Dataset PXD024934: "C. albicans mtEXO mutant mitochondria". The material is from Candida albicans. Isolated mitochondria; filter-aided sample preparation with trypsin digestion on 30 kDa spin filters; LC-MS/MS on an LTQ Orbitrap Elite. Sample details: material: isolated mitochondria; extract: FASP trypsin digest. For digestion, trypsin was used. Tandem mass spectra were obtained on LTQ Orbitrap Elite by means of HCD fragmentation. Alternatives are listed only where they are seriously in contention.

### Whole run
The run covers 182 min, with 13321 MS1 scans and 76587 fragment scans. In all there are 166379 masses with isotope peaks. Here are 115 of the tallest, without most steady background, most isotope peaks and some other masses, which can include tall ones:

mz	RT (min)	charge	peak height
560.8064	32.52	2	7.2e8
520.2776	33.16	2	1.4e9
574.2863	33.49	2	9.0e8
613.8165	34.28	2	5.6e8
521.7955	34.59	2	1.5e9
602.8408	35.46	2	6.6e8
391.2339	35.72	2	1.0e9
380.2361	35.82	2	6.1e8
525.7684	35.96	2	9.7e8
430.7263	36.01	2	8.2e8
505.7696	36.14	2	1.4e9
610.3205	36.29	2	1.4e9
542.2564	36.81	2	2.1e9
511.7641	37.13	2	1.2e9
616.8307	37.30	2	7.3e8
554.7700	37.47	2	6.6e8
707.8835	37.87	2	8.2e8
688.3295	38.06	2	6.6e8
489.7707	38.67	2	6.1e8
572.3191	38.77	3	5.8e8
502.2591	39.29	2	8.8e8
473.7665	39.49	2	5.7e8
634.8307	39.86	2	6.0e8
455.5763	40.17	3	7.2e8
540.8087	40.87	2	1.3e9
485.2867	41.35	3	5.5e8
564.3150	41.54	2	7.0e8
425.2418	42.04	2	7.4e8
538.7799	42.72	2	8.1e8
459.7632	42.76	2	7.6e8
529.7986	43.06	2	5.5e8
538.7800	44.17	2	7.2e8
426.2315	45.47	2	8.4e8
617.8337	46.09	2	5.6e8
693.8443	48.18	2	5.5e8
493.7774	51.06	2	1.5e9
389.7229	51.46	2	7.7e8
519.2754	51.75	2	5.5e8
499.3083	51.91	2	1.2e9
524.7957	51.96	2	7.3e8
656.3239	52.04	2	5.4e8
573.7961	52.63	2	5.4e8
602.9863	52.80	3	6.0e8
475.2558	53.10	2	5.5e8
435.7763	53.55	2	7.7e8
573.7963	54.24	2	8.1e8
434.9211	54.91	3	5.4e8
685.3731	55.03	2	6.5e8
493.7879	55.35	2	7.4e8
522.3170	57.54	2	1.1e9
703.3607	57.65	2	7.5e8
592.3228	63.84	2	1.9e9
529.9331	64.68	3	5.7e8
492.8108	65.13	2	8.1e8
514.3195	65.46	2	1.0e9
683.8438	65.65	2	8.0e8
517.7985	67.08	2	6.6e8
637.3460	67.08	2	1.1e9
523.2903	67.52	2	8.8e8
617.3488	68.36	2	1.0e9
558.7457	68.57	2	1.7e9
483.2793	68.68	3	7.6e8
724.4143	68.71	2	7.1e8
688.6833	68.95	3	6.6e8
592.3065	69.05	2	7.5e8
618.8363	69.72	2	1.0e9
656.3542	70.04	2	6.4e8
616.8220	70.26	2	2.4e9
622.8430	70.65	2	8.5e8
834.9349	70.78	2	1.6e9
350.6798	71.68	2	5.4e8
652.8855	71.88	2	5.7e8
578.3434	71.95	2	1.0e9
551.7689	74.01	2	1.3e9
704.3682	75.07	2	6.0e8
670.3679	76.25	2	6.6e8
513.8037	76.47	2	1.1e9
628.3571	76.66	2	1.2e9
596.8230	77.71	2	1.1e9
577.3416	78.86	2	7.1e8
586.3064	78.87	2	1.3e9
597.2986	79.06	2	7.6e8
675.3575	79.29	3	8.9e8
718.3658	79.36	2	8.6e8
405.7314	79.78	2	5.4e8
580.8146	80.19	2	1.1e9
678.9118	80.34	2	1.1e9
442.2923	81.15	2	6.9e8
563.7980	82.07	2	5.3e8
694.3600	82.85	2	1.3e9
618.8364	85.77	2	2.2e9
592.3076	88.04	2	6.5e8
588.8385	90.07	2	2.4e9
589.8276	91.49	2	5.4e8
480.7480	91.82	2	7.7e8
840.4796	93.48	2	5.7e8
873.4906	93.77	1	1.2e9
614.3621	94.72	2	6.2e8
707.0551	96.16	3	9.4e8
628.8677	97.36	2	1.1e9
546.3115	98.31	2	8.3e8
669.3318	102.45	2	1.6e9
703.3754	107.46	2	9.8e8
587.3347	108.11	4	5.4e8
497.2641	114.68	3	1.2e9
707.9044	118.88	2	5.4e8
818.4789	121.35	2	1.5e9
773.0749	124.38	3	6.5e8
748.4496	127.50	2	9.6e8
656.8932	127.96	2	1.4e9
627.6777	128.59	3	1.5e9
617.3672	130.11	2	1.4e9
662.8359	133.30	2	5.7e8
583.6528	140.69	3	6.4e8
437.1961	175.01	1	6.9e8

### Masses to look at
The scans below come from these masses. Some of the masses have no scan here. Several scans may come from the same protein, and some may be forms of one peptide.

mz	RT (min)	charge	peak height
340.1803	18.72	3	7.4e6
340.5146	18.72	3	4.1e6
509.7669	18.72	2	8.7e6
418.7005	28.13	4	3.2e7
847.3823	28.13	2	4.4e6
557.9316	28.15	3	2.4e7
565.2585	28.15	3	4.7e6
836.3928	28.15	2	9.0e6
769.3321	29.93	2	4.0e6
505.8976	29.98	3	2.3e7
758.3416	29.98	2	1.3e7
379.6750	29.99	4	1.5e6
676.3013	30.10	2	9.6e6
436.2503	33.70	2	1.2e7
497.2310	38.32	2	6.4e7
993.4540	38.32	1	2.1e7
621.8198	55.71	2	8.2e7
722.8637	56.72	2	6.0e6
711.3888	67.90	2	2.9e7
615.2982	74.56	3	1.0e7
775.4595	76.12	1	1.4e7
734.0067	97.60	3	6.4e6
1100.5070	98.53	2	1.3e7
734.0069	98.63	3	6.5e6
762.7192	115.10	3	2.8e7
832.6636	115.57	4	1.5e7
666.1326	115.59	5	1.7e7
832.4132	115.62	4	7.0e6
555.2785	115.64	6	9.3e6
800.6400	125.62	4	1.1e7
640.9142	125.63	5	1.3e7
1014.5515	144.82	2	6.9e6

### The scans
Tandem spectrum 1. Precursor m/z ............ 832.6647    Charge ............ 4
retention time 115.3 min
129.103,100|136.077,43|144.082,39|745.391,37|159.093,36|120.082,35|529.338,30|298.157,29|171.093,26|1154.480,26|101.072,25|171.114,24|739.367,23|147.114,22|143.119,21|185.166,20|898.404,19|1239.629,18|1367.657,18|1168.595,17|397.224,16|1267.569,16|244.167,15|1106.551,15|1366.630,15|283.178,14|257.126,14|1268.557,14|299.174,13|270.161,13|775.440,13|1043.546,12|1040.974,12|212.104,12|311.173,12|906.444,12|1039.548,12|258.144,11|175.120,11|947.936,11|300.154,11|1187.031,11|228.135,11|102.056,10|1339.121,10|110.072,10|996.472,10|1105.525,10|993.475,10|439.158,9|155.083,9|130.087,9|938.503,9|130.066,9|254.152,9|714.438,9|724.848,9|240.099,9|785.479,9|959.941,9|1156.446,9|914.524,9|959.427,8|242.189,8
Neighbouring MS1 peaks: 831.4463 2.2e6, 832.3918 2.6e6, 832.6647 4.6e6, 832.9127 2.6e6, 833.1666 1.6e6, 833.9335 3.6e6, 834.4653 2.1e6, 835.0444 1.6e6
Ranking:
- VLKPGGVFGVYEWVMTDKYDETNEEHRK selected as M+1: 60%
- something unlisted: 40%
Protein: Sterol 24-C-methyltransferase (ERG6, O74198), if the peptide is right
Peak assignments:
102.056 → imm. E
110.072 → imm. H
120.082 → imm. F
129.103 → y1-H2O
130.087 → y1-NH3
136.077 → imm. Y
147.114 → y1
159.093 → imm. W
185.166 → a2
212.104 → int. PGG
283.178 → int. KPG
311.173 → int. PGGV
724.848 → y11^2+
898.404 → y14^2+
947.936 → y15^2+
1040.974 → y16^2+
1187.031 → y18^2+

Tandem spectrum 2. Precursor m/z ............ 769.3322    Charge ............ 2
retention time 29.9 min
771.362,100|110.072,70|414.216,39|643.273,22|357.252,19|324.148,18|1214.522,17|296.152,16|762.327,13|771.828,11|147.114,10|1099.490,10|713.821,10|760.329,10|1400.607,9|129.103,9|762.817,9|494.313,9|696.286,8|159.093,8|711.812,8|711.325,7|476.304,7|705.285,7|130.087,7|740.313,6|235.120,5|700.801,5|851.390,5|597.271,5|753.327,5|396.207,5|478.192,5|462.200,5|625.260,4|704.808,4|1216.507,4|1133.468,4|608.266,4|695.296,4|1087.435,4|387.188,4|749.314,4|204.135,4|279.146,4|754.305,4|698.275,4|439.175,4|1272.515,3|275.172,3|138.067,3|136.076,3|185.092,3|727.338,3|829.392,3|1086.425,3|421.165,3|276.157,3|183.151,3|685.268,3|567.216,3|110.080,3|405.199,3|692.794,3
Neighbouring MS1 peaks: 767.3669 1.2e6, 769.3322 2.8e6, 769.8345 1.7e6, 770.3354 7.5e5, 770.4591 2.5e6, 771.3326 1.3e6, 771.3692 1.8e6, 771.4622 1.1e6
Ranking:
- HWDGGISKDDEEK with a sodium ion in place of a proton (+21.982 Da); the site is not settled: 90%
Protein: Sterol 24-C-methyltransferase (ERG6, O74198)
Peak assignments:
110.072 → imm. H
129.103 → y1-H2O
130.087 → y1-NH3
147.114 → y1
159.093 → imm. W
276.157 → y2
296.152 → a2
324.148 → b2
387.188 → y3-H2O
405.199 → y3
421.165 → b3-H2O
439.175 → b3
478.192 → b4-H2O
696.286 → b12^2+
700.801 → y12^2+
753.327 → b7
760.329 → p-H2O^2+
1099.490 → y10
1133.468 → b10
1214.522 → y11
1400.607 → y12

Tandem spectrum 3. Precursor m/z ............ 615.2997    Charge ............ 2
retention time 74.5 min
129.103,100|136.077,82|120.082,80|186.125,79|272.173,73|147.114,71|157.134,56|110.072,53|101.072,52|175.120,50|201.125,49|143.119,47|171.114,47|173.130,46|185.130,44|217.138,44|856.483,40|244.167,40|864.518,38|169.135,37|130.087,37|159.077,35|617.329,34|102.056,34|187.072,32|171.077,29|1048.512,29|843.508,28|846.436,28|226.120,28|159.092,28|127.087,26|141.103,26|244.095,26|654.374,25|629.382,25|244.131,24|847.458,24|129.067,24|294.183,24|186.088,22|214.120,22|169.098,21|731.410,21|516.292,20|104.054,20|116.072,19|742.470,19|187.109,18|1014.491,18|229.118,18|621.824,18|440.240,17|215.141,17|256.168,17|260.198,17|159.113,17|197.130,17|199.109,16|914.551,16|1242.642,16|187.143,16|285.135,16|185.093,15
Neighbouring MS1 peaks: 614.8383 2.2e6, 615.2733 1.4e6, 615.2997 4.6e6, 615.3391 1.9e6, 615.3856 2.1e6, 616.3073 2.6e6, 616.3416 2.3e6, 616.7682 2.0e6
Ranking:
- TNNNNNNSIPK: 25%
- DAASVAAEGYFK selected as M+1: 20%
- something unlisted: 55%
More than one peptide fits the precursor and some of the fragments.
Peak assignments (top candidate):
129.103 → y1-H2O
130.087 → y1-NH3
147.114 → y1
244.167 → y2
1014.491 → y9

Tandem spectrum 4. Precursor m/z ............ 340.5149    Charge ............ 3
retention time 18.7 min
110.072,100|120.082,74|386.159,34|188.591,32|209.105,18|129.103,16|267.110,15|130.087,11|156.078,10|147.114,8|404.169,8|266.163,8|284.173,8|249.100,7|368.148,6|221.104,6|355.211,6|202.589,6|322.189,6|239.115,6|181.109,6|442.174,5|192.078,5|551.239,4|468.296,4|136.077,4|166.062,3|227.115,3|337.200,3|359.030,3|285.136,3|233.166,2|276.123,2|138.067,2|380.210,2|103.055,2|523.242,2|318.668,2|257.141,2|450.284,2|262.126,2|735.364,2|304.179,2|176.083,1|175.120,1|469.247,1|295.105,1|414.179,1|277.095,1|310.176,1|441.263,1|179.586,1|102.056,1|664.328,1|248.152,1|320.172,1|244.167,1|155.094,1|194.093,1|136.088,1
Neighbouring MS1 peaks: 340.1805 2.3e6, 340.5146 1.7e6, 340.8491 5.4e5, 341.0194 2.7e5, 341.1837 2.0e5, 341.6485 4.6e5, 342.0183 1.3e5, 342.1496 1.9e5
Ranking:
- HEHFLAHK selected as M+1: 99%
Protein: Sterol 24-C-methyltransferase (ERG6, O74198)
Peak assignments:
102.056 → imm. E
110.072 → imm. H
120.082 → imm. F
129.103 → y1-H2O
130.087 → y1-NH3
147.114 → y1
181.109 → int. AH-CO
202.589 → b3^2+
209.105 → int. AH
239.115 → a2
249.100 → b2-H2O
257.141 → int. HF-CO
266.163 → y2-H2O
267.110 → b2
276.123 → b4^2+
284.173 → y2
285.136 → int. HF
322.189 → int. LAH
337.200 → y3-H2O
355.211 → y3
386.159 → b3-H2O
404.169 → b3
414.179 → int. EHF
450.284 → y4-H2O
468.296 → y4
523.242 → a4
551.239 → b4
664.328 → b5
735.364 → b6

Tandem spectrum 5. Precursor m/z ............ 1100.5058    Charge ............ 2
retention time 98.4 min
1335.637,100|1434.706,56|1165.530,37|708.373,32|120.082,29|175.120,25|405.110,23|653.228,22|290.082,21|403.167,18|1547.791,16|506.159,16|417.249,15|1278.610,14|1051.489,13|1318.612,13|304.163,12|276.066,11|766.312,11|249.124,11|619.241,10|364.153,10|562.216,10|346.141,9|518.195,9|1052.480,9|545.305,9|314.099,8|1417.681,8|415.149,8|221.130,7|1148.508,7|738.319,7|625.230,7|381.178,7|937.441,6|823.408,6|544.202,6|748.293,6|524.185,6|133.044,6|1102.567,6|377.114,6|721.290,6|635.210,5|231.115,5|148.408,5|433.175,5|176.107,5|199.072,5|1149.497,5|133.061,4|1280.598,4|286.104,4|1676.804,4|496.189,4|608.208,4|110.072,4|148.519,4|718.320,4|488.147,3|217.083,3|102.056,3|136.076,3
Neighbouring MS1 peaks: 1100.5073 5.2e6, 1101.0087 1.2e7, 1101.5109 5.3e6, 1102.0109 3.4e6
Ranking:
- FTDC[Carbamidomethyl]EIVGLNNNDYQIER: 99%
Protein: Sterol 24-C-methyltransferase (ERG6, O74198)
Peak assignments:
102.056 → imm. E
120.082 → imm. F
133.044 → imm. C(cam)
136.076 → imm. Y
175.120 → y1
199.072 → int. TD-H2O
217.083 → int. TD
221.130 → a2
231.115 → b2-H2O
249.124 → b2
276.066 → int. DC[Carbamidomethyl]
290.082 → int. C[Carbamidomethyl]E
304.163 → y2
346.141 → b3-H2O
364.153 → b3
377.114 → int. TDC[Carbamidomethyl]
403.167 → int. C[Carbamidomethyl]EI
405.110 → int. DC[Carbamidomethyl]E
417.249 → y3
496.189 → a4
506.159 → int. TDC[Carbamidomethyl]E
518.195 → int. DC[Carbamidomethyl]EI
524.185 → b4
545.305 → y4
625.230 → a5
635.210 → b5-H2O
653.228 → b5
708.373 → y5
738.319 → a6
748.293 → b6-H2O
766.312 → b6
823.408 → y6
937.441 → y7
1051.489 → y8
1148.508 → y9-NH3
1165.530 → y9
1278.610 → y10
1318.612 → y11-NH3
1335.637 → y11
1417.681 → y12-NH3
1434.706 → y12
1547.791 → y13

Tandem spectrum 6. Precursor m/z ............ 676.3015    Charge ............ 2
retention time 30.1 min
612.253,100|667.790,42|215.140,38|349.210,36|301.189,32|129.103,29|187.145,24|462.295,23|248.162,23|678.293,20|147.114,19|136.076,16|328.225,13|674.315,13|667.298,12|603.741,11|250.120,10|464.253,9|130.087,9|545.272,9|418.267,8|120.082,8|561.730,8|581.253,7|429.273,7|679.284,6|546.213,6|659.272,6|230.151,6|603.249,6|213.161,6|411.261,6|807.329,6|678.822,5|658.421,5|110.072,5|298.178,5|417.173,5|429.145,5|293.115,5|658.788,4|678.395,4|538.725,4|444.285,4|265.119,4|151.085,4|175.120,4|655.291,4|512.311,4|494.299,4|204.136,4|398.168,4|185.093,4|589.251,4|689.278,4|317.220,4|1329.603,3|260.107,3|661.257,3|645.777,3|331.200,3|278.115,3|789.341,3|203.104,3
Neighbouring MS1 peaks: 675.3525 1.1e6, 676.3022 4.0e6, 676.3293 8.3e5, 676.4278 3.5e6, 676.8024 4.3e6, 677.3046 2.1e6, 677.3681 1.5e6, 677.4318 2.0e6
Ranking: no reliable match

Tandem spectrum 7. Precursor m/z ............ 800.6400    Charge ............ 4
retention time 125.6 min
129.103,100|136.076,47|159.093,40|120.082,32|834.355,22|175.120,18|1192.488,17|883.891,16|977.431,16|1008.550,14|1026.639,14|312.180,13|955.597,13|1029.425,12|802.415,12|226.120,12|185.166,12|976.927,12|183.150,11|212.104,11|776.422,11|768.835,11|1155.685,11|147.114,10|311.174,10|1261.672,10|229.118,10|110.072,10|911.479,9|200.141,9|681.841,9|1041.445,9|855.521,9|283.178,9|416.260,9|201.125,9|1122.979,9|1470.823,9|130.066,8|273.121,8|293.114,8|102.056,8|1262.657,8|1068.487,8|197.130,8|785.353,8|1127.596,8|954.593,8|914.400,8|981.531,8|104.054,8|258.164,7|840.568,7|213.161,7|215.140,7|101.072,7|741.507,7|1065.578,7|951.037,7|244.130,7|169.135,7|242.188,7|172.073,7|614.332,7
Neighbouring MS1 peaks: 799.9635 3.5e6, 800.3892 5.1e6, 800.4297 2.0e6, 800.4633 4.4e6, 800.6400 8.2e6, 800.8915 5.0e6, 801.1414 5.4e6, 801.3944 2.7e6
Ranking:
- VLKPGGVFGVYEWVMTDKYDETNEEHR selected as M+1: 99%
Protein: Sterol 24-C-methyltransferase (ERG6, O74198)
Peak assignments:
102.056 → imm. E
104.054 → imm. M
110.072 → imm. H
120.082 → imm. F
136.076 → imm. Y
159.093 → imm. W
175.120 → y1
185.166 → a2
212.104 → int. PGG
213.161 → b2
242.188 → int. LK
244.130 → int. DK
283.178 → int. KPG
293.114 → int. YE
311.174 → int. PGGV
312.180 → y2
768.835 → y12^2+
785.353 → y6
834.355 → y13^2+
855.521 → b9
883.891 → y14^2+
914.400 → y7
954.593 → b10
955.597 → b10 isotope
976.927 → y15^2+
977.431 → y15^2+ isotope
1029.425 → y8
1041.445 → y16^2+
1122.979 → y17^2+
1192.488 → y9

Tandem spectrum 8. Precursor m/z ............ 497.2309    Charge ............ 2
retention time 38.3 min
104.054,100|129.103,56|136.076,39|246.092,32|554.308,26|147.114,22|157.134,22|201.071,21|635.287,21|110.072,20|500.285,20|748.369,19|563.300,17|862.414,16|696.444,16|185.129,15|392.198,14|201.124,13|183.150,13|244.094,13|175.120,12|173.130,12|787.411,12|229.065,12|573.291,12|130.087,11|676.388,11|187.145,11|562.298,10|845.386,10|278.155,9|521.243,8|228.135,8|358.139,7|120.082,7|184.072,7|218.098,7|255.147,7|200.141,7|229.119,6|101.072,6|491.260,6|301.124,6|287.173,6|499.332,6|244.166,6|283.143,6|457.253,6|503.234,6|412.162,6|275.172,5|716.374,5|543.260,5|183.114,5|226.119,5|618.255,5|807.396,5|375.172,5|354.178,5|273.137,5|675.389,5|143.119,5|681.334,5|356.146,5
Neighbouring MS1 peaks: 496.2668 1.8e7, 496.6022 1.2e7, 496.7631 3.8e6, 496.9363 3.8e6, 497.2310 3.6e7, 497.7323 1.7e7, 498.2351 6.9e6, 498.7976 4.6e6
Ranking:
- MNLNENMK: 99%
Protein: Sterol 24-C-methyltransferase (ERG6, O74198)
Peak assignments:
104.054 → imm. M
129.103 → y1-H2O
130.087 → y1-NH3
147.114 → y1
218.098 → a2
229.065 → b2-NH3
246.092 → b2
278.155 → y2
358.139 → int. NEN
375.172 → y3-NH3
392.198 → y3
503.234 → y4-H2O
521.243 → y4
618.255 → y5-NH3
635.287 → y5
748.369 → y6
845.386 → y7-NH3
862.414 → y7

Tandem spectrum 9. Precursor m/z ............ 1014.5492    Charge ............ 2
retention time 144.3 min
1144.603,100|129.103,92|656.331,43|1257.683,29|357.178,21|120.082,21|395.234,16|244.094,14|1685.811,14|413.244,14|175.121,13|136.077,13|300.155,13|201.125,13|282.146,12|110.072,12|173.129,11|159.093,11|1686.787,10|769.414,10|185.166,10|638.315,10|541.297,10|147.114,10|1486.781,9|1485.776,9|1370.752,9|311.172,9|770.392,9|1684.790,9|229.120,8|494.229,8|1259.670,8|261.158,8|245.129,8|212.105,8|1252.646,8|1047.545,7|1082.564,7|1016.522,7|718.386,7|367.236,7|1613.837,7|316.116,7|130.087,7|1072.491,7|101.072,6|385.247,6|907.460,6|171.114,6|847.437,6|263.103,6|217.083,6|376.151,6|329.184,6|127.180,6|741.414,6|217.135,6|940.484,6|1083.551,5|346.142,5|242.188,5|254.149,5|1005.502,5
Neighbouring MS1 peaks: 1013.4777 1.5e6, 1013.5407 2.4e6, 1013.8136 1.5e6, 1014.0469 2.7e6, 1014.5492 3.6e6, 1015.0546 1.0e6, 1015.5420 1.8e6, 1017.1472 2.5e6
Ranking:
- VLKPGGVFGVYEWVMTDK selected as M+3: 45%
- RQLEELQQSTLSHFRR: 5%
- something unlisted: 50%
More than one peptide fits the precursor and some of the fragments.
Protein: Sterol 24-C-methyltransferase (ERG6, O74198), if the peptide is right
Peak assignments (top candidate):
120.082 → imm. F
129.103 → y1-H2O
130.087 → y1-NH3
136.077 → imm. Y
147.114 → y1
159.093 → imm. W
185.166 → a2
494.229 → y4
1684.790 → y15

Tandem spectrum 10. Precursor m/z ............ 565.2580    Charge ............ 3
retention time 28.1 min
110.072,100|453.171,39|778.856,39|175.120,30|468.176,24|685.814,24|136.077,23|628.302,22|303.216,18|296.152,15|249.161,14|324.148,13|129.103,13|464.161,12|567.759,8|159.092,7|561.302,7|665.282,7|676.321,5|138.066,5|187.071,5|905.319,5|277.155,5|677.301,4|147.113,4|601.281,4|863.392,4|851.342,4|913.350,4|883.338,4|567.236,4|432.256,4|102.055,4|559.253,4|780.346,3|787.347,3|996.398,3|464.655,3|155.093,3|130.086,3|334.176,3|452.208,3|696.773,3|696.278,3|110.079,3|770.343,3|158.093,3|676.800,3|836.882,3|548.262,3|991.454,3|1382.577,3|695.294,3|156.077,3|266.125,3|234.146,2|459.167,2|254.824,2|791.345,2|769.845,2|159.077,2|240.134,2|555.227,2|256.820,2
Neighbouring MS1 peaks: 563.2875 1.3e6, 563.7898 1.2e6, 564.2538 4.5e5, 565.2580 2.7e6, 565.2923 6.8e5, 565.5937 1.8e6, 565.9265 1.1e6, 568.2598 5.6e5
Relative to scan 2, this peptide measures about 156.10 Da heavier. Shared peaks include scan 2's b2 and b12^2+. Moved by the same mass, divided by the ion's charge: scan 2's y1 to 303.216 (y2 here), y2 to 432.256 (y3 here), y3 to 561.302 (y4 here), y12^2+ to 778.856 (y13^2+ here).
Ranking:
- HWDGGISKDDEEKR and a sodium ion in place of a proton (+21.982 Da), position not fixed by the fragments: 90%
Protein: Sterol 24-C-methyltransferase (ERG6, O74198)
Peak assignments:
102.055 → imm. E
110.072 → imm. H
158.093 → y1-NH3
159.092 → imm. W
175.120 → y1
296.152 → a2
303.216 → y2
324.148 → b2
432.256 → y3
452.208 → b8^2+
559.253 → p-H2O^3+
561.302 → y4
567.236 → b10^2+
676.321 → y5
676.800 → y12-H2O^2+
677.301 → y12-NH3^2+
685.814 → y12^2+
696.278 → b12^2+
696.773 → b12^2+ isotope
769.845 → y13-H2O^2+
770.343 → y13-NH3^2+
778.856 → y13^2+
791.345 → y6

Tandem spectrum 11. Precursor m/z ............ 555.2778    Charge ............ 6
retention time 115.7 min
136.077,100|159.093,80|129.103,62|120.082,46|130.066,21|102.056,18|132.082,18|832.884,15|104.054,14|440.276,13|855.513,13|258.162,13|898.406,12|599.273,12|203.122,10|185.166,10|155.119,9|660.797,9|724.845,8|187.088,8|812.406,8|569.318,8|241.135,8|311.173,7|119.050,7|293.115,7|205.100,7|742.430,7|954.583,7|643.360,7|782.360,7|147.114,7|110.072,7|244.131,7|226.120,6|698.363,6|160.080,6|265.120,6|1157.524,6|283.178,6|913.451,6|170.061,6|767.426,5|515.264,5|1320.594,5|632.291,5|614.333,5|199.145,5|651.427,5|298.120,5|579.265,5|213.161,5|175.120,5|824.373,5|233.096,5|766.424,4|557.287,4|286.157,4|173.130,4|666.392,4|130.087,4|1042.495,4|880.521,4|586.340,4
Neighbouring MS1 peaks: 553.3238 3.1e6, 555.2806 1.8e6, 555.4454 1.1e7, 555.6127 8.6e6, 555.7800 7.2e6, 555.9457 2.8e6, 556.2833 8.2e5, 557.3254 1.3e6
Ranking:
- VLKPGGVFGVYEWVMTDKYDETNEEHRK: 99%
Protein: Sterol 24-C-methyltransferase (ERG6, O74198)
Peak assignments:
102.056 → imm. E
104.054 → imm. M
110.072 → imm. H
120.082 → imm. F
129.103 → y1-H2O
130.087 → y1-NH3
136.077 → imm. Y
147.114 → y1
159.093 → imm. W
185.166 → a2
205.100 → int. FG
213.161 → b2
233.096 → int. MT
244.131 → int. DK
258.162 → int. WV-CO
265.120 → int. YE-CO
283.178 → int. KPG
286.157 → int. WV
293.115 → int. YE
311.173 → int. PGGV
440.276 → y3
515.264 → int. PGGVFG
569.318 → y4
579.265 → y9^2+
599.273 → y14^3+
632.291 → y15^3+
651.427 → b7
660.797 → y10^2+
698.363 → y5
724.845 → y11^2+
766.424 → b14^2+
782.360 → y12^2+
812.406 → y6
824.373 → y13-NH3^2+
832.884 → y13^2+
855.513 → b9
898.406 → y14^2+
913.451 → y7
954.583 → b10
1042.495 → y8
1157.524 → y9
1320.594 → y10

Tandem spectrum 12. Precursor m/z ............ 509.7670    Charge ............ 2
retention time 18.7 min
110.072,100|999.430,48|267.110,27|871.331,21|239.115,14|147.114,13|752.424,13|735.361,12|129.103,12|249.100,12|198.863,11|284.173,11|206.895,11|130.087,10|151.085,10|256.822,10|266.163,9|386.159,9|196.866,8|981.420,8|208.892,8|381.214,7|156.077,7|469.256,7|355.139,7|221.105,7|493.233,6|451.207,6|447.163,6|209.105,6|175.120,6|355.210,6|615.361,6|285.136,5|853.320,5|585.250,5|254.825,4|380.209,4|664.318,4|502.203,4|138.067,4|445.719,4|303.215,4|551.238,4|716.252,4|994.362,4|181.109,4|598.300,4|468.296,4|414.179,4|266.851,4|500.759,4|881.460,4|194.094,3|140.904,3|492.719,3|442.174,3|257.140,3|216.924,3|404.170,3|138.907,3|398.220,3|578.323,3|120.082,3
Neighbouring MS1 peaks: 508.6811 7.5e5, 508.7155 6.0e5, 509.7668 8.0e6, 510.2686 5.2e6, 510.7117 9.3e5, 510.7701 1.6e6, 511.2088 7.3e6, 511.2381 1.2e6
Ranking:
- HEHFLAHK: 99%
Protein: Sterol 24-C-methyltransferase (ERG6, O74198)
Peak assignments:
110.072 → imm. H
120.082 → imm. F
129.103 → y1-H2O
130.087 → y1-NH3
147.114 → y1
181.109 → int. AH-CO
209.105 → int. AH
239.115 → a2
249.100 → b2-H2O
257.140 → int. HF-CO
266.163 → y2-H2O
267.110 → b2
284.173 → y2
285.136 → int. HF
355.210 → y3
386.159 → b3-H2O
398.220 → int. HFL
404.170 → b3
414.179 → int. EHF
468.296 → y4
469.256 → int. HFLA
500.759 → p-H2O^2+
551.238 → b4
615.361 → y5
664.318 → b5
735.361 → b6
752.424 → y6
881.460 → y7

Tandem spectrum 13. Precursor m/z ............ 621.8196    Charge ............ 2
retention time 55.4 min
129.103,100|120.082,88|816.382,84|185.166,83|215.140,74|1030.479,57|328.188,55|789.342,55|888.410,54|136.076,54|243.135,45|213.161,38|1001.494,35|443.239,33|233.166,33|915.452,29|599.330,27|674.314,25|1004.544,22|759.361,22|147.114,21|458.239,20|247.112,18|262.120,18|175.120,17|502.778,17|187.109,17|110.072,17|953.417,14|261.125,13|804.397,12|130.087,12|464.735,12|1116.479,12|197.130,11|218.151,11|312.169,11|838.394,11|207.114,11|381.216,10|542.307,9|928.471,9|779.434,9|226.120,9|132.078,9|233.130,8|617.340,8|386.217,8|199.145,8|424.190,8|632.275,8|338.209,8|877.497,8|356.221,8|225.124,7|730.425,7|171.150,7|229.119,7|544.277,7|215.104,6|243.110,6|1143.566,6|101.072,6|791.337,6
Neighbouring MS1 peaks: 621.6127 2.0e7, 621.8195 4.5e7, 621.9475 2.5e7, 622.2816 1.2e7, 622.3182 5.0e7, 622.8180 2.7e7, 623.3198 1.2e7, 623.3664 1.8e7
Ranking:
- VLDVGC[Carbamidomethyl]GVGGPGR: 99%
Protein: Sterol 24-C-methyltransferase (ERG6, O74198)
Peak assignments:
175.120 → y1
185.166 → a2
213.161 → b2
312.169 → y3-NH3
328.188 → b3
386.217 → y4
443.239 → y5
542.307 → y6
599.330 → y7
759.361 → y8
816.382 → y9
915.452 → y10
1030.479 → y11
1143.566 → y12
Likely interfering peptide: EIIVDTDEGPR (2+), giving b2 243.135, b3 356.221, y4 458.239, y6 674.314, y7 789.342, y8 888.410, y9 1001.494

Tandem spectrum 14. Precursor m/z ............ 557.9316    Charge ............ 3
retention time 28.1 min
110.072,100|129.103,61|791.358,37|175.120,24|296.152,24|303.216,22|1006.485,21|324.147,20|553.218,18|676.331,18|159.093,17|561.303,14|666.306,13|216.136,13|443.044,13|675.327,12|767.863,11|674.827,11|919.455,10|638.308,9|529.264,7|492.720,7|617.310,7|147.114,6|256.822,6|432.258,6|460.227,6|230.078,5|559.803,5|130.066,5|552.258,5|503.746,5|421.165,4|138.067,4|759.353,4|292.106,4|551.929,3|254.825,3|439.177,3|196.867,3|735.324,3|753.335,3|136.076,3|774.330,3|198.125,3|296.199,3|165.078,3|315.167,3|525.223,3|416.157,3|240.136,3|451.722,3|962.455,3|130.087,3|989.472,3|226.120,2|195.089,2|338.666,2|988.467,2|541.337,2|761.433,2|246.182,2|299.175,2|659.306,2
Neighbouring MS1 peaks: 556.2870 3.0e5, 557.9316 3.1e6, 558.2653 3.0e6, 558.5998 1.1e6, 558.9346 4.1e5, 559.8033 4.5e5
Compared with scan 10, the neutral mass is about 21.98 Da lighter. The peaks in common include that scan's b2, y1, y2, y3, y4, y5 and y6. Moved by the same mass, divided by the ion's charge: scan 10's y12^2+ to 674.827, y13^2+ to 767.863.
Ranking:
- HWDGGISKDDEEKR: 99%
Protein: Sterol 24-C-methyltransferase (ERG6, O74198)
Peak assignments:
110.072 → imm. H
159.093 → imm. W
175.120 → y1
198.125 → int. SK-H2O
216.136 → int. SK
230.078 → int. DGG
296.152 → a2
303.216 → y2
315.167 → int. GGIS
324.147 → b2
338.666 → y5^2+
416.157 → int. WDGG
421.165 → b3-H2O
432.258 → y3
439.177 → b3
451.722 → y7-NH3^2+
460.227 → y7^2+
503.746 → y8^2+
525.223 → a5
551.929 → p-H2O^3+
552.258 → p-NH3^3+
553.218 → b5
561.303 → y4
617.310 → y11^2+
638.308 → a6
659.306 → y5-NH3
666.306 → b6
674.827 → y12^2+
675.327 → y12^2+ isotope
676.331 → y5
735.324 → b7-H2O
753.335 → b7
759.353 → y13-NH3^2+
767.863 → y13^2+
774.330 → y6-NH3
791.358 → y6
919.455 → y7
988.467 → y8-H2O
989.472 → y8-H2O isotope
1006.485 → y8

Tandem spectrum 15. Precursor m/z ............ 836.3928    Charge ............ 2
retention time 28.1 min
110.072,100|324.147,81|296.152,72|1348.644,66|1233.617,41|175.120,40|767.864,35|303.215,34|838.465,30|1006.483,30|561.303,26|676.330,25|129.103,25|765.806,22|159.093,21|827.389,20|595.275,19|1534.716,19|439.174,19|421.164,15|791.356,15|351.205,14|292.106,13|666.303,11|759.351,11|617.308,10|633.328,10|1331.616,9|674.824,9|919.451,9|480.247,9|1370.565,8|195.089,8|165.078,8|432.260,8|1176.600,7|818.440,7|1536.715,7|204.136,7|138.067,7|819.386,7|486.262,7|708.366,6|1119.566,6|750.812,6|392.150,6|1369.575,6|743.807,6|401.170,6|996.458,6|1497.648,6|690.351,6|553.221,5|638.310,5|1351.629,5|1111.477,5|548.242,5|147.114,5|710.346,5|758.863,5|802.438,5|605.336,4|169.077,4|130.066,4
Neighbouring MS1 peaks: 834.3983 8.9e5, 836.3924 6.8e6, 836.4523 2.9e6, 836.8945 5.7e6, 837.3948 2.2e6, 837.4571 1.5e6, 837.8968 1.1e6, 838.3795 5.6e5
Same neutral mass as scan 14, in a different charge state and at about the same time. The peaks in common include scan 14's y4, y5, y6, y7, y8, y11^2+, y12^2+ and y13^2+.
Ranking:
- HWDGGISKDDEEKR: 99%
Protein: Sterol 24-C-methyltransferase (ERG6, O74198)
Peak assignments:
110.072 → imm. H
159.093 → imm. W
175.120 → y1
296.152 → a2
303.215 → y2
324.147 → b2
421.164 → b3-H2O
432.260 → y3
439.174 → b3
553.221 → b5
561.303 → y4
617.308 → y11^2+
638.310 → a6
666.303 → b6
674.824 → y12^2+
676.330 → y5
758.863 → y13-H2O^2+
759.351 → y13-NH3^2+
767.864 → y13^2+
791.356 → y6
827.389 → p-H2O^2+
919.451 → y7
996.458 → b9
1006.483 → y8
1111.477 → b10
1119.566 → y9
1176.600 → y10
1233.617 → y11
1331.616 → y12-NH3
1348.644 → y12
1369.575 → b12
1534.716 → y13

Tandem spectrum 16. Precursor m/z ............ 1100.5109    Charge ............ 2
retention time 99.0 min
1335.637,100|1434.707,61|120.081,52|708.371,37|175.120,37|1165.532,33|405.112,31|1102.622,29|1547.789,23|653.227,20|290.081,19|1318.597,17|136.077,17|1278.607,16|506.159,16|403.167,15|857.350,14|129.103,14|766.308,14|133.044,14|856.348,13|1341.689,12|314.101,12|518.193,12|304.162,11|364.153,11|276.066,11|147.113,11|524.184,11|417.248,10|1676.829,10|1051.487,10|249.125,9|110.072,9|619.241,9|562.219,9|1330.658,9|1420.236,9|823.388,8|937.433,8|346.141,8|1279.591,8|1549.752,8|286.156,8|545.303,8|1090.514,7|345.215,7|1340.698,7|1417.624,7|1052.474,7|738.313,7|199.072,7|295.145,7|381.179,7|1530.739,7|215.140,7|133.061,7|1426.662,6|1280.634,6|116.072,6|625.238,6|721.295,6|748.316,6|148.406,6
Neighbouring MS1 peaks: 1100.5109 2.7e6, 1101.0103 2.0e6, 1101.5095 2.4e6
Same precursor as scan 5. The peaks in common include scan 5's y5, y7, y8, y9, y10, y11, y12 and y13.
Ranking:
- FTDC[Carbamidomethyl]EIVGLNNNDYQIER: 99%
Protein: Sterol 24-C-methyltransferase (ERG6, O74198)
Peak assignments:
120.081 → imm. F
133.044 → imm. C(cam)
136.077 → imm. Y
175.120 → y1
249.125 → b2
276.066 → int. DC[Carbamidomethyl]
286.156 → y2-H2O
290.081 → int. C[Carbamidomethyl]E
304.162 → y2
346.141 → b3-H2O
364.153 → b3
403.167 → int. C[Carbamidomethyl]EI
405.112 → int. DC[Carbamidomethyl]E
417.248 → y3
506.159 → int. TDC[Carbamidomethyl]E
518.193 → int. DC[Carbamidomethyl]EI
524.184 → b4
545.303 → y4
653.227 → b5
708.371 → y5
738.313 → a6
766.308 → b6
823.388 → y6
937.433 → y7
1051.487 → y8
1165.532 → y9
1278.607 → y10
1318.597 → y11-NH3
1335.637 → y11
1434.707 → y12
1547.789 → y13
1676.829 → y14

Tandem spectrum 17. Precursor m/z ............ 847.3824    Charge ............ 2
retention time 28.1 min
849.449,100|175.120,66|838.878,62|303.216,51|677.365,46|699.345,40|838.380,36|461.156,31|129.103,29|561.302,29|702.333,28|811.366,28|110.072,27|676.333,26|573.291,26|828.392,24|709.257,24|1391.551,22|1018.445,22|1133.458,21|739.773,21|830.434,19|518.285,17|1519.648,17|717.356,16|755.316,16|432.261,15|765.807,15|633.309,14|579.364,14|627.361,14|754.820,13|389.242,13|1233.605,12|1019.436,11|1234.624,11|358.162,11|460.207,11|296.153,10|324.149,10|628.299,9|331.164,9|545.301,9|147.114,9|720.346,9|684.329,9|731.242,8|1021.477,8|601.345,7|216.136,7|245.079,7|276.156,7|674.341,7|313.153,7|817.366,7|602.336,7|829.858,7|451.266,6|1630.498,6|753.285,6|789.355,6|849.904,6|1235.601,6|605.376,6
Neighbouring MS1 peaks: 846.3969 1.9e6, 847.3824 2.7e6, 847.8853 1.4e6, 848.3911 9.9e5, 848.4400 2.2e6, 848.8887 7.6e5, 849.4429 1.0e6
The same neutral mass as scan 10, at another charge and at about the same time. Recurring here: scan 10's b2, y1, y2, y3, y4 and y5.
Ranking:
- HWDGGISKDDEEKR, carrying a sodium ion in place of a proton (+21.982 Da) at an undetermined site: 90%
Protein: Sterol 24-C-methyltransferase (ERG6, O74198)
Peak assignments:
110.072 → imm. H
175.120 → y1
296.153 → a2
303.216 → y2
313.153 → int. SKD-H2O
324.149 → b2
331.164 → int. SKD
432.261 → y3
461.156 → b3
561.302 → y4
676.333 → y5
838.380 → p-H2O^2+
838.878 → p-NH3^2+
1018.445 → b9
1133.458 → b10
1233.605 → y11
1391.551 → b12
1519.648 → b13

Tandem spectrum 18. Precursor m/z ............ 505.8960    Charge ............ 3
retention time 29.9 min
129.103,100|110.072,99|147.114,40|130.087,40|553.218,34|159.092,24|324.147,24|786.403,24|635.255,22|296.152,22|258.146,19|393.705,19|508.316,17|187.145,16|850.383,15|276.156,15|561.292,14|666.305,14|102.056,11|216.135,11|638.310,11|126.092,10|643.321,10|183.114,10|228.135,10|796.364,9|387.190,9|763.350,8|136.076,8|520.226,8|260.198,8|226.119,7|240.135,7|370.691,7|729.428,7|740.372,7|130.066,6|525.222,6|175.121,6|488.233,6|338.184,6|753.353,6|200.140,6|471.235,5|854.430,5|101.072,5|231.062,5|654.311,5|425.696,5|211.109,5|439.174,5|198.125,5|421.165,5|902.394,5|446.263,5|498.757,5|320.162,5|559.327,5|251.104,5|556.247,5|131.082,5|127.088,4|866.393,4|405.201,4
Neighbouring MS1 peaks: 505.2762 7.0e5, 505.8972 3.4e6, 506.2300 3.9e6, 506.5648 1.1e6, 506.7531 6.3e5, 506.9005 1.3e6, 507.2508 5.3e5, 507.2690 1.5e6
Against scan 2, this peptide measures about 21.98 Da lighter. The peaks in common include that scan's b2, b3, y1, y2 and y3.
Ranking:
- HWDGGISKDDEEK: 99%
Protein: Sterol 24-C-methyltransferase (ERG6, O74198)
Peak assignments:
102.056 → imm. E
110.072 → imm. H
129.103 → y1-H2O
130.087 → y1-NH3
147.114 → y1
159.092 → imm. W
198.125 → int. SK-H2O
216.135 → int. SK
228.135 → int. GGI
231.062 → int. DD
258.146 → y2-H2O
276.156 → y2
296.152 → a2
324.147 → b2
387.190 → y3-H2O
405.201 → y3
421.165 → b3-H2O
425.696 → y7^2+
439.174 → b3
520.226 → y4
525.222 → a5
553.218 → b5
556.247 → b10^2+
635.255 → y5
638.310 → a6
666.305 → b6
763.350 → y6
850.383 → y7

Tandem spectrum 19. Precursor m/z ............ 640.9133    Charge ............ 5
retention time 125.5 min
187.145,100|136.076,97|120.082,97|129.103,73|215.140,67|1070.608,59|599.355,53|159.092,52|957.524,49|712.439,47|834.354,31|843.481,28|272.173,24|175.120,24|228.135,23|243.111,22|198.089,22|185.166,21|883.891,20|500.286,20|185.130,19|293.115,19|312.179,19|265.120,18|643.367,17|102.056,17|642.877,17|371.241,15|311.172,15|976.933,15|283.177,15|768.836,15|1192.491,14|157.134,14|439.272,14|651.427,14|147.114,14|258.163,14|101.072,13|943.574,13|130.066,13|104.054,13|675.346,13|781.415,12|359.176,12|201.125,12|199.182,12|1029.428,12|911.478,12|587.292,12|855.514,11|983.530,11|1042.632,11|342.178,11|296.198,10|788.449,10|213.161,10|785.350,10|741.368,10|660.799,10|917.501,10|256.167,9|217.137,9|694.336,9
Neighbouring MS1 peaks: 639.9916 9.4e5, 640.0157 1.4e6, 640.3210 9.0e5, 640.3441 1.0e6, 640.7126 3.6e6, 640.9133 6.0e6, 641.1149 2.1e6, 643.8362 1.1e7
Ranking:
- VLKPGGVFGVYEWVMTDKYDETNEEHR selected as M+2: 99%
Protein: Sterol 24-C-methyltransferase (ERG6, O74198)
Peak assignments:
102.056 → imm. E
104.054 → imm. M
120.082 → imm. F
136.076 → imm. Y
159.092 → imm. W
175.120 → y1
185.166 → a2
213.161 → b2
283.177 → int. KPG
311.172 → int. PGGV
312.179 → y2
651.427 → b7
660.799 → y10^2+
768.836 → y12^2+
785.350 → y6
834.354 → y13^2+
855.514 → b9
883.891 → y14^2+
976.933 → y15^2+
1029.428 → y8
1192.491 → y9

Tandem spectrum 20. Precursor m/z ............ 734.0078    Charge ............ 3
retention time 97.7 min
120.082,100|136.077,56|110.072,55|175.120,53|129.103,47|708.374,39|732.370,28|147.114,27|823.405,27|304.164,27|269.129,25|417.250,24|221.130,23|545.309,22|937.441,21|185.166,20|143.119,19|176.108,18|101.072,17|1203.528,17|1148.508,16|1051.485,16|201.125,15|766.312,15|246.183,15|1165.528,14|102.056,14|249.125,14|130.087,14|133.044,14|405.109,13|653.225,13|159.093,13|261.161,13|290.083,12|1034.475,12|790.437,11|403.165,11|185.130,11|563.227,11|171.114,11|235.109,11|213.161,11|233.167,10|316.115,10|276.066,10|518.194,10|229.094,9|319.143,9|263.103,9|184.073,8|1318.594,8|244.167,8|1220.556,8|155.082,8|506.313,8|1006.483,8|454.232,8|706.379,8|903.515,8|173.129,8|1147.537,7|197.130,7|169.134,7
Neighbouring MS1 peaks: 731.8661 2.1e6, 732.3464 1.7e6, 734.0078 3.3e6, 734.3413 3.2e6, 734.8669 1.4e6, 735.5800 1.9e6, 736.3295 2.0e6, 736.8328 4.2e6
Same neutral mass as scan 5, at another charge. The peaks in common include that scan's y2, y3, y4, y5, y6, y7, y8 and y9.
Ranking:
- FTDC[Carbamidomethyl]EIVGLNNNDYQIER: 99%
Protein: Sterol 24-C-methyltransferase (ERG6, O74198)
Peak assignments:
101.072 → imm. Q
102.056 → imm. E
120.082 → imm. F
133.044 → imm. C(cam)
136.077 → imm. Y
143.119 → int. GL-CO
171.114 → int. GL
175.120 → y1
185.166 → int. IV-CO
213.161 → int. IV
221.130 → a2
229.094 → int. NN
249.125 → b2
276.066 → int. DC[Carbamidomethyl]
290.083 → int. C[Carbamidomethyl]E
304.164 → y2
403.165 → int. C[Carbamidomethyl]EI
405.109 → int. DC[Carbamidomethyl]E
417.250 → y3
518.194 → int. DC[Carbamidomethyl]EI
545.309 → y4
653.225 → b5
708.374 → y5
766.312 → b6
823.405 → y6
937.441 → y7
1051.485 → y8
1148.508 → y9-NH3
1165.528 → y9

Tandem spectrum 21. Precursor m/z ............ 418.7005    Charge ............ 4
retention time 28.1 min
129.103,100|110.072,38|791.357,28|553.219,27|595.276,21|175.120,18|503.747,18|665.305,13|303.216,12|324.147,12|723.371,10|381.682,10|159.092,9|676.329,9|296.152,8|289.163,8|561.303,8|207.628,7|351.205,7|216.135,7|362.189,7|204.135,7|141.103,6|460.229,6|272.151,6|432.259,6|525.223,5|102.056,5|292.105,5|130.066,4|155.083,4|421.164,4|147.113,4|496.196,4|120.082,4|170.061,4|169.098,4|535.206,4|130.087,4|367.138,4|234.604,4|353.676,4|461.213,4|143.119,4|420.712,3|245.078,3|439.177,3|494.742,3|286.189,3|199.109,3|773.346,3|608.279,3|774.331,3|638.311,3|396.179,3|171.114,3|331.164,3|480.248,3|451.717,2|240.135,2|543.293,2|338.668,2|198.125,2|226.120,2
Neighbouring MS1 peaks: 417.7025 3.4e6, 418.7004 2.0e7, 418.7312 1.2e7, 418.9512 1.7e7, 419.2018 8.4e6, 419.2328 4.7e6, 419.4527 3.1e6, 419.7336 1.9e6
Same neutral mass as scan 14, at another charge and at about the same time. Shared peaks include that scan's y2, y3, y4, y5, y5^2+, y6, y7^2+ and y8^2+.
Ranking:
- HWDGGISKDDEEKR: 99%
Protein: Sterol 24-C-methyltransferase (ERG6, O74198)
Peak assignments:
102.056 → imm. E
110.072 → imm. H
143.119 → int. GI-CO
159.092 → imm. W
171.114 → int. GI
175.120 → y1
198.125 → int. SK-H2O
207.628 → y3-H2O^2+
216.135 → int. SK
245.078 → int. DE
272.151 → y4-H2O^2+
286.189 → y2-NH3
296.152 → a2
303.216 → y2
324.147 → b2
331.164 → int. SKD
338.668 → y5^2+
396.179 → y6^2+
421.164 → b3-H2O
432.259 → y3
439.177 → b3
451.717 → y7-NH3^2+
460.229 → y7^2+
494.742 → y8-H2O^2+
496.196 → b4
503.747 → y8^2+
525.223 → a5
535.206 → b5-H2O
543.293 → y4-H2O
553.219 → b5
561.303 → y4
676.329 → y5
773.346 → y6-H2O
774.331 → y6-NH3
791.357 → y6
Likely interfering peptide: APGFGDNR (2+), giving b2 169.098, b3 226.120, y2 289.163, y4 461.213, y5 608.279, y6 665.305

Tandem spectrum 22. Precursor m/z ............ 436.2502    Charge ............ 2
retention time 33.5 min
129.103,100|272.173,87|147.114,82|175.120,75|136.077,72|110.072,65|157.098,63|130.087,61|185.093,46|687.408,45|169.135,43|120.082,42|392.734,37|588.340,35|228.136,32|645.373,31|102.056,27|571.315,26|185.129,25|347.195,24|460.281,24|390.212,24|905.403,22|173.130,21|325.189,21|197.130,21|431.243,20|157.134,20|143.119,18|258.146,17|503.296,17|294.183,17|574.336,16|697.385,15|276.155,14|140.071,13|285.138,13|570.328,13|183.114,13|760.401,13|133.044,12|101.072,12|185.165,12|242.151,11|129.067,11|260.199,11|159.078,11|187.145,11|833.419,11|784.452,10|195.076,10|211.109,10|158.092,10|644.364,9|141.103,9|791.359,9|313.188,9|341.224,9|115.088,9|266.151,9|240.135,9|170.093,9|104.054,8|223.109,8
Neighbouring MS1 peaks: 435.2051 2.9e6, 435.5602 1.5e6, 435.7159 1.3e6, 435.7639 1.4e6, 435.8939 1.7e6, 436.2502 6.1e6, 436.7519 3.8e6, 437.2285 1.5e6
Ranking:
- SPVQLAEK: 99%
Protein: Sterol 24-C-methyltransferase (ERG6, O74198)
Peak assignments:
101.072 → imm. Q
102.056 → imm. E
129.103 → y1-H2O
130.087 → y1-NH3
147.114 → y1
157.098 → a2
185.093 → b2
258.146 → y2-H2O
266.151 → b3-H2O
276.155 → y2
313.188 → int. QLA
325.189 → int. PVQ
347.195 → y3
392.734 → y7^2+
460.281 → y4
570.328 → y5-H2O
571.315 → y5-NH3
588.340 → y5
687.408 → y6

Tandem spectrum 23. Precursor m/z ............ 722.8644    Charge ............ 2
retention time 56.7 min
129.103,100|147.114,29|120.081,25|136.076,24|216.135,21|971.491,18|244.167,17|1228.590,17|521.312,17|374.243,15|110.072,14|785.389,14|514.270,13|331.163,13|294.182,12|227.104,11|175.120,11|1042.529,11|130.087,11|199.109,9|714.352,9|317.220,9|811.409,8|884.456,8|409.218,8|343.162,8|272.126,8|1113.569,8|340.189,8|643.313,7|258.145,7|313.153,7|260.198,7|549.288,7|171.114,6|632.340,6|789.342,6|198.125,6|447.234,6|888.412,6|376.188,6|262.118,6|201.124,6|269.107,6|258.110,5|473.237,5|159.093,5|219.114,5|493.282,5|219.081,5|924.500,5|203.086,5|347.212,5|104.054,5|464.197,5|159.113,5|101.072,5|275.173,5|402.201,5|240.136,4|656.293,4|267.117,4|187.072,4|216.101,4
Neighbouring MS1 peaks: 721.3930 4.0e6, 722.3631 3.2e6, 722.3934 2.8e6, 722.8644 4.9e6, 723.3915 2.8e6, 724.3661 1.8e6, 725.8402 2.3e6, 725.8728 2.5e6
Ranking:
- SKDAASVAAEGYFK selected as M+1: 99%
Protein: Sterol 24-C-methyltransferase (ERG6, O74198)
Peak assignments:
120.081 → imm. F
129.103 → y1-H2O
130.087 → y1-NH3
136.076 → imm. Y
147.114 → y1
171.114 → int. VA
187.072 → int. DA
198.125 → b2-H2O
199.109 → b2-NH3
216.135 → b2
240.136 → int. ASV-H2O
258.110 → int. DAA
258.145 → int. ASV
272.126 → int. AAE
294.182 → y2
313.153 → b3-H2O
331.163 → b3
402.201 → b4
473.237 → b5
514.270 → y4
643.313 → y5
714.352 → y6
785.389 → y7
884.456 → y8
971.491 → y9
1042.529 → y10
1113.569 → y11
1228.590 → y12

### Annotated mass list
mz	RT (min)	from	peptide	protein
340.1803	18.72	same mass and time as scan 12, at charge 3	HEHFLAHK	ERG6
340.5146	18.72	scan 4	HEHFLAHK selected as M+1	ERG6
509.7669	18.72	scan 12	HEHFLAHK	ERG6
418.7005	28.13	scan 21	HWDGGISKDDEEKR	ERG6
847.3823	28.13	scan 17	HWDGGISKDDEEKR, carrying a sodium ion in place of a proton (+21.982 Da) at an undetermined site	ERG6
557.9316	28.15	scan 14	HWDGGISKDDEEKR	ERG6
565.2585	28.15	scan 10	HWDGGISKDDEEKR, carrying a sodium ion in place of a proton (+21.982 Da) at an undetermined site	ERG6
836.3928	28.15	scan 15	HWDGGISKDDEEKR	ERG6
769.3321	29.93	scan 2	HWDGGISKDDEEK + a sodium ion in place of a proton (+21.982 Da) (site open)	ERG6
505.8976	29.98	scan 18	HWDGGISKDDEEK	ERG6
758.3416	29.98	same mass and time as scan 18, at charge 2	HWDGGISKDDEEK	ERG6
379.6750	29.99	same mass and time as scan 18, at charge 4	HWDGGISKDDEEK	ERG6
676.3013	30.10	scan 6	unknown	-
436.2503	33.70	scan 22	SPVQLAEK	ERG6
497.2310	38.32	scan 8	MNLNENMK	ERG6
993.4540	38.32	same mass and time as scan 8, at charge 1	MNLNENMK	ERG6
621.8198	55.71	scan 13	VLDVGC[Carbamidomethyl]GVGGPGR	ERG6
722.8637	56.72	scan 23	SKDAASVAAEGYFK selected as M+1	ERG6
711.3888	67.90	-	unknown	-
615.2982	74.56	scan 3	TNNNNNNSIPK (only a guess)	-
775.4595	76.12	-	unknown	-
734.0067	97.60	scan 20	FTDC[Carbamidomethyl]EIVGLNNNDYQIER	ERG6
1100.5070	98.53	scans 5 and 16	FTDC[Carbamidomethyl]EIVGLNNNDYQIER	ERG6
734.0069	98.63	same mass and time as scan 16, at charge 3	FTDC[Carbamidomethyl]EIVGLNNNDYQIER	ERG6
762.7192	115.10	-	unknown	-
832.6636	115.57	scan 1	VLKPGGVFGVYEWVMTDKYDETNEEHRK selected as M+1 (uncertain)	ERG6, if the peptide is right
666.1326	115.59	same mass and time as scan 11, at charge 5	VLKPGGVFGVYEWVMTDKYDETNEEHRK	ERG6
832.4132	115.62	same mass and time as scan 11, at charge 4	VLKPGGVFGVYEWVMTDKYDETNEEHRK	ERG6
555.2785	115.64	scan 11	VLKPGGVFGVYEWVMTDKYDETNEEHRK	ERG6
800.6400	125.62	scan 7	VLKPGGVFGVYEWVMTDKYDETNEEHR selected as M+1	ERG6
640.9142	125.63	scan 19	VLKPGGVFGVYEWVMTDKYDETNEEHR selected as M+2	ERG6
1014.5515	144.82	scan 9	VLKPGGVFGVYEWVMTDK selected as M+3 (only a guess)	ERG6, if the peptide is right

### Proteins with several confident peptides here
- Scans 2, 4, 5, 7, 8, 10, 11, 12, 13, 14, 15, 16, 17, 18, 19, 20, 21, 22 and 23: 10 peptides of Sterol 24-C-methyltransferase (ERG6, O74198). These scans cover residues 2-9, 38-65, 110-138, 143-160 and 216-243 of its 376 residues. Scans 1 and 9 may belong here too.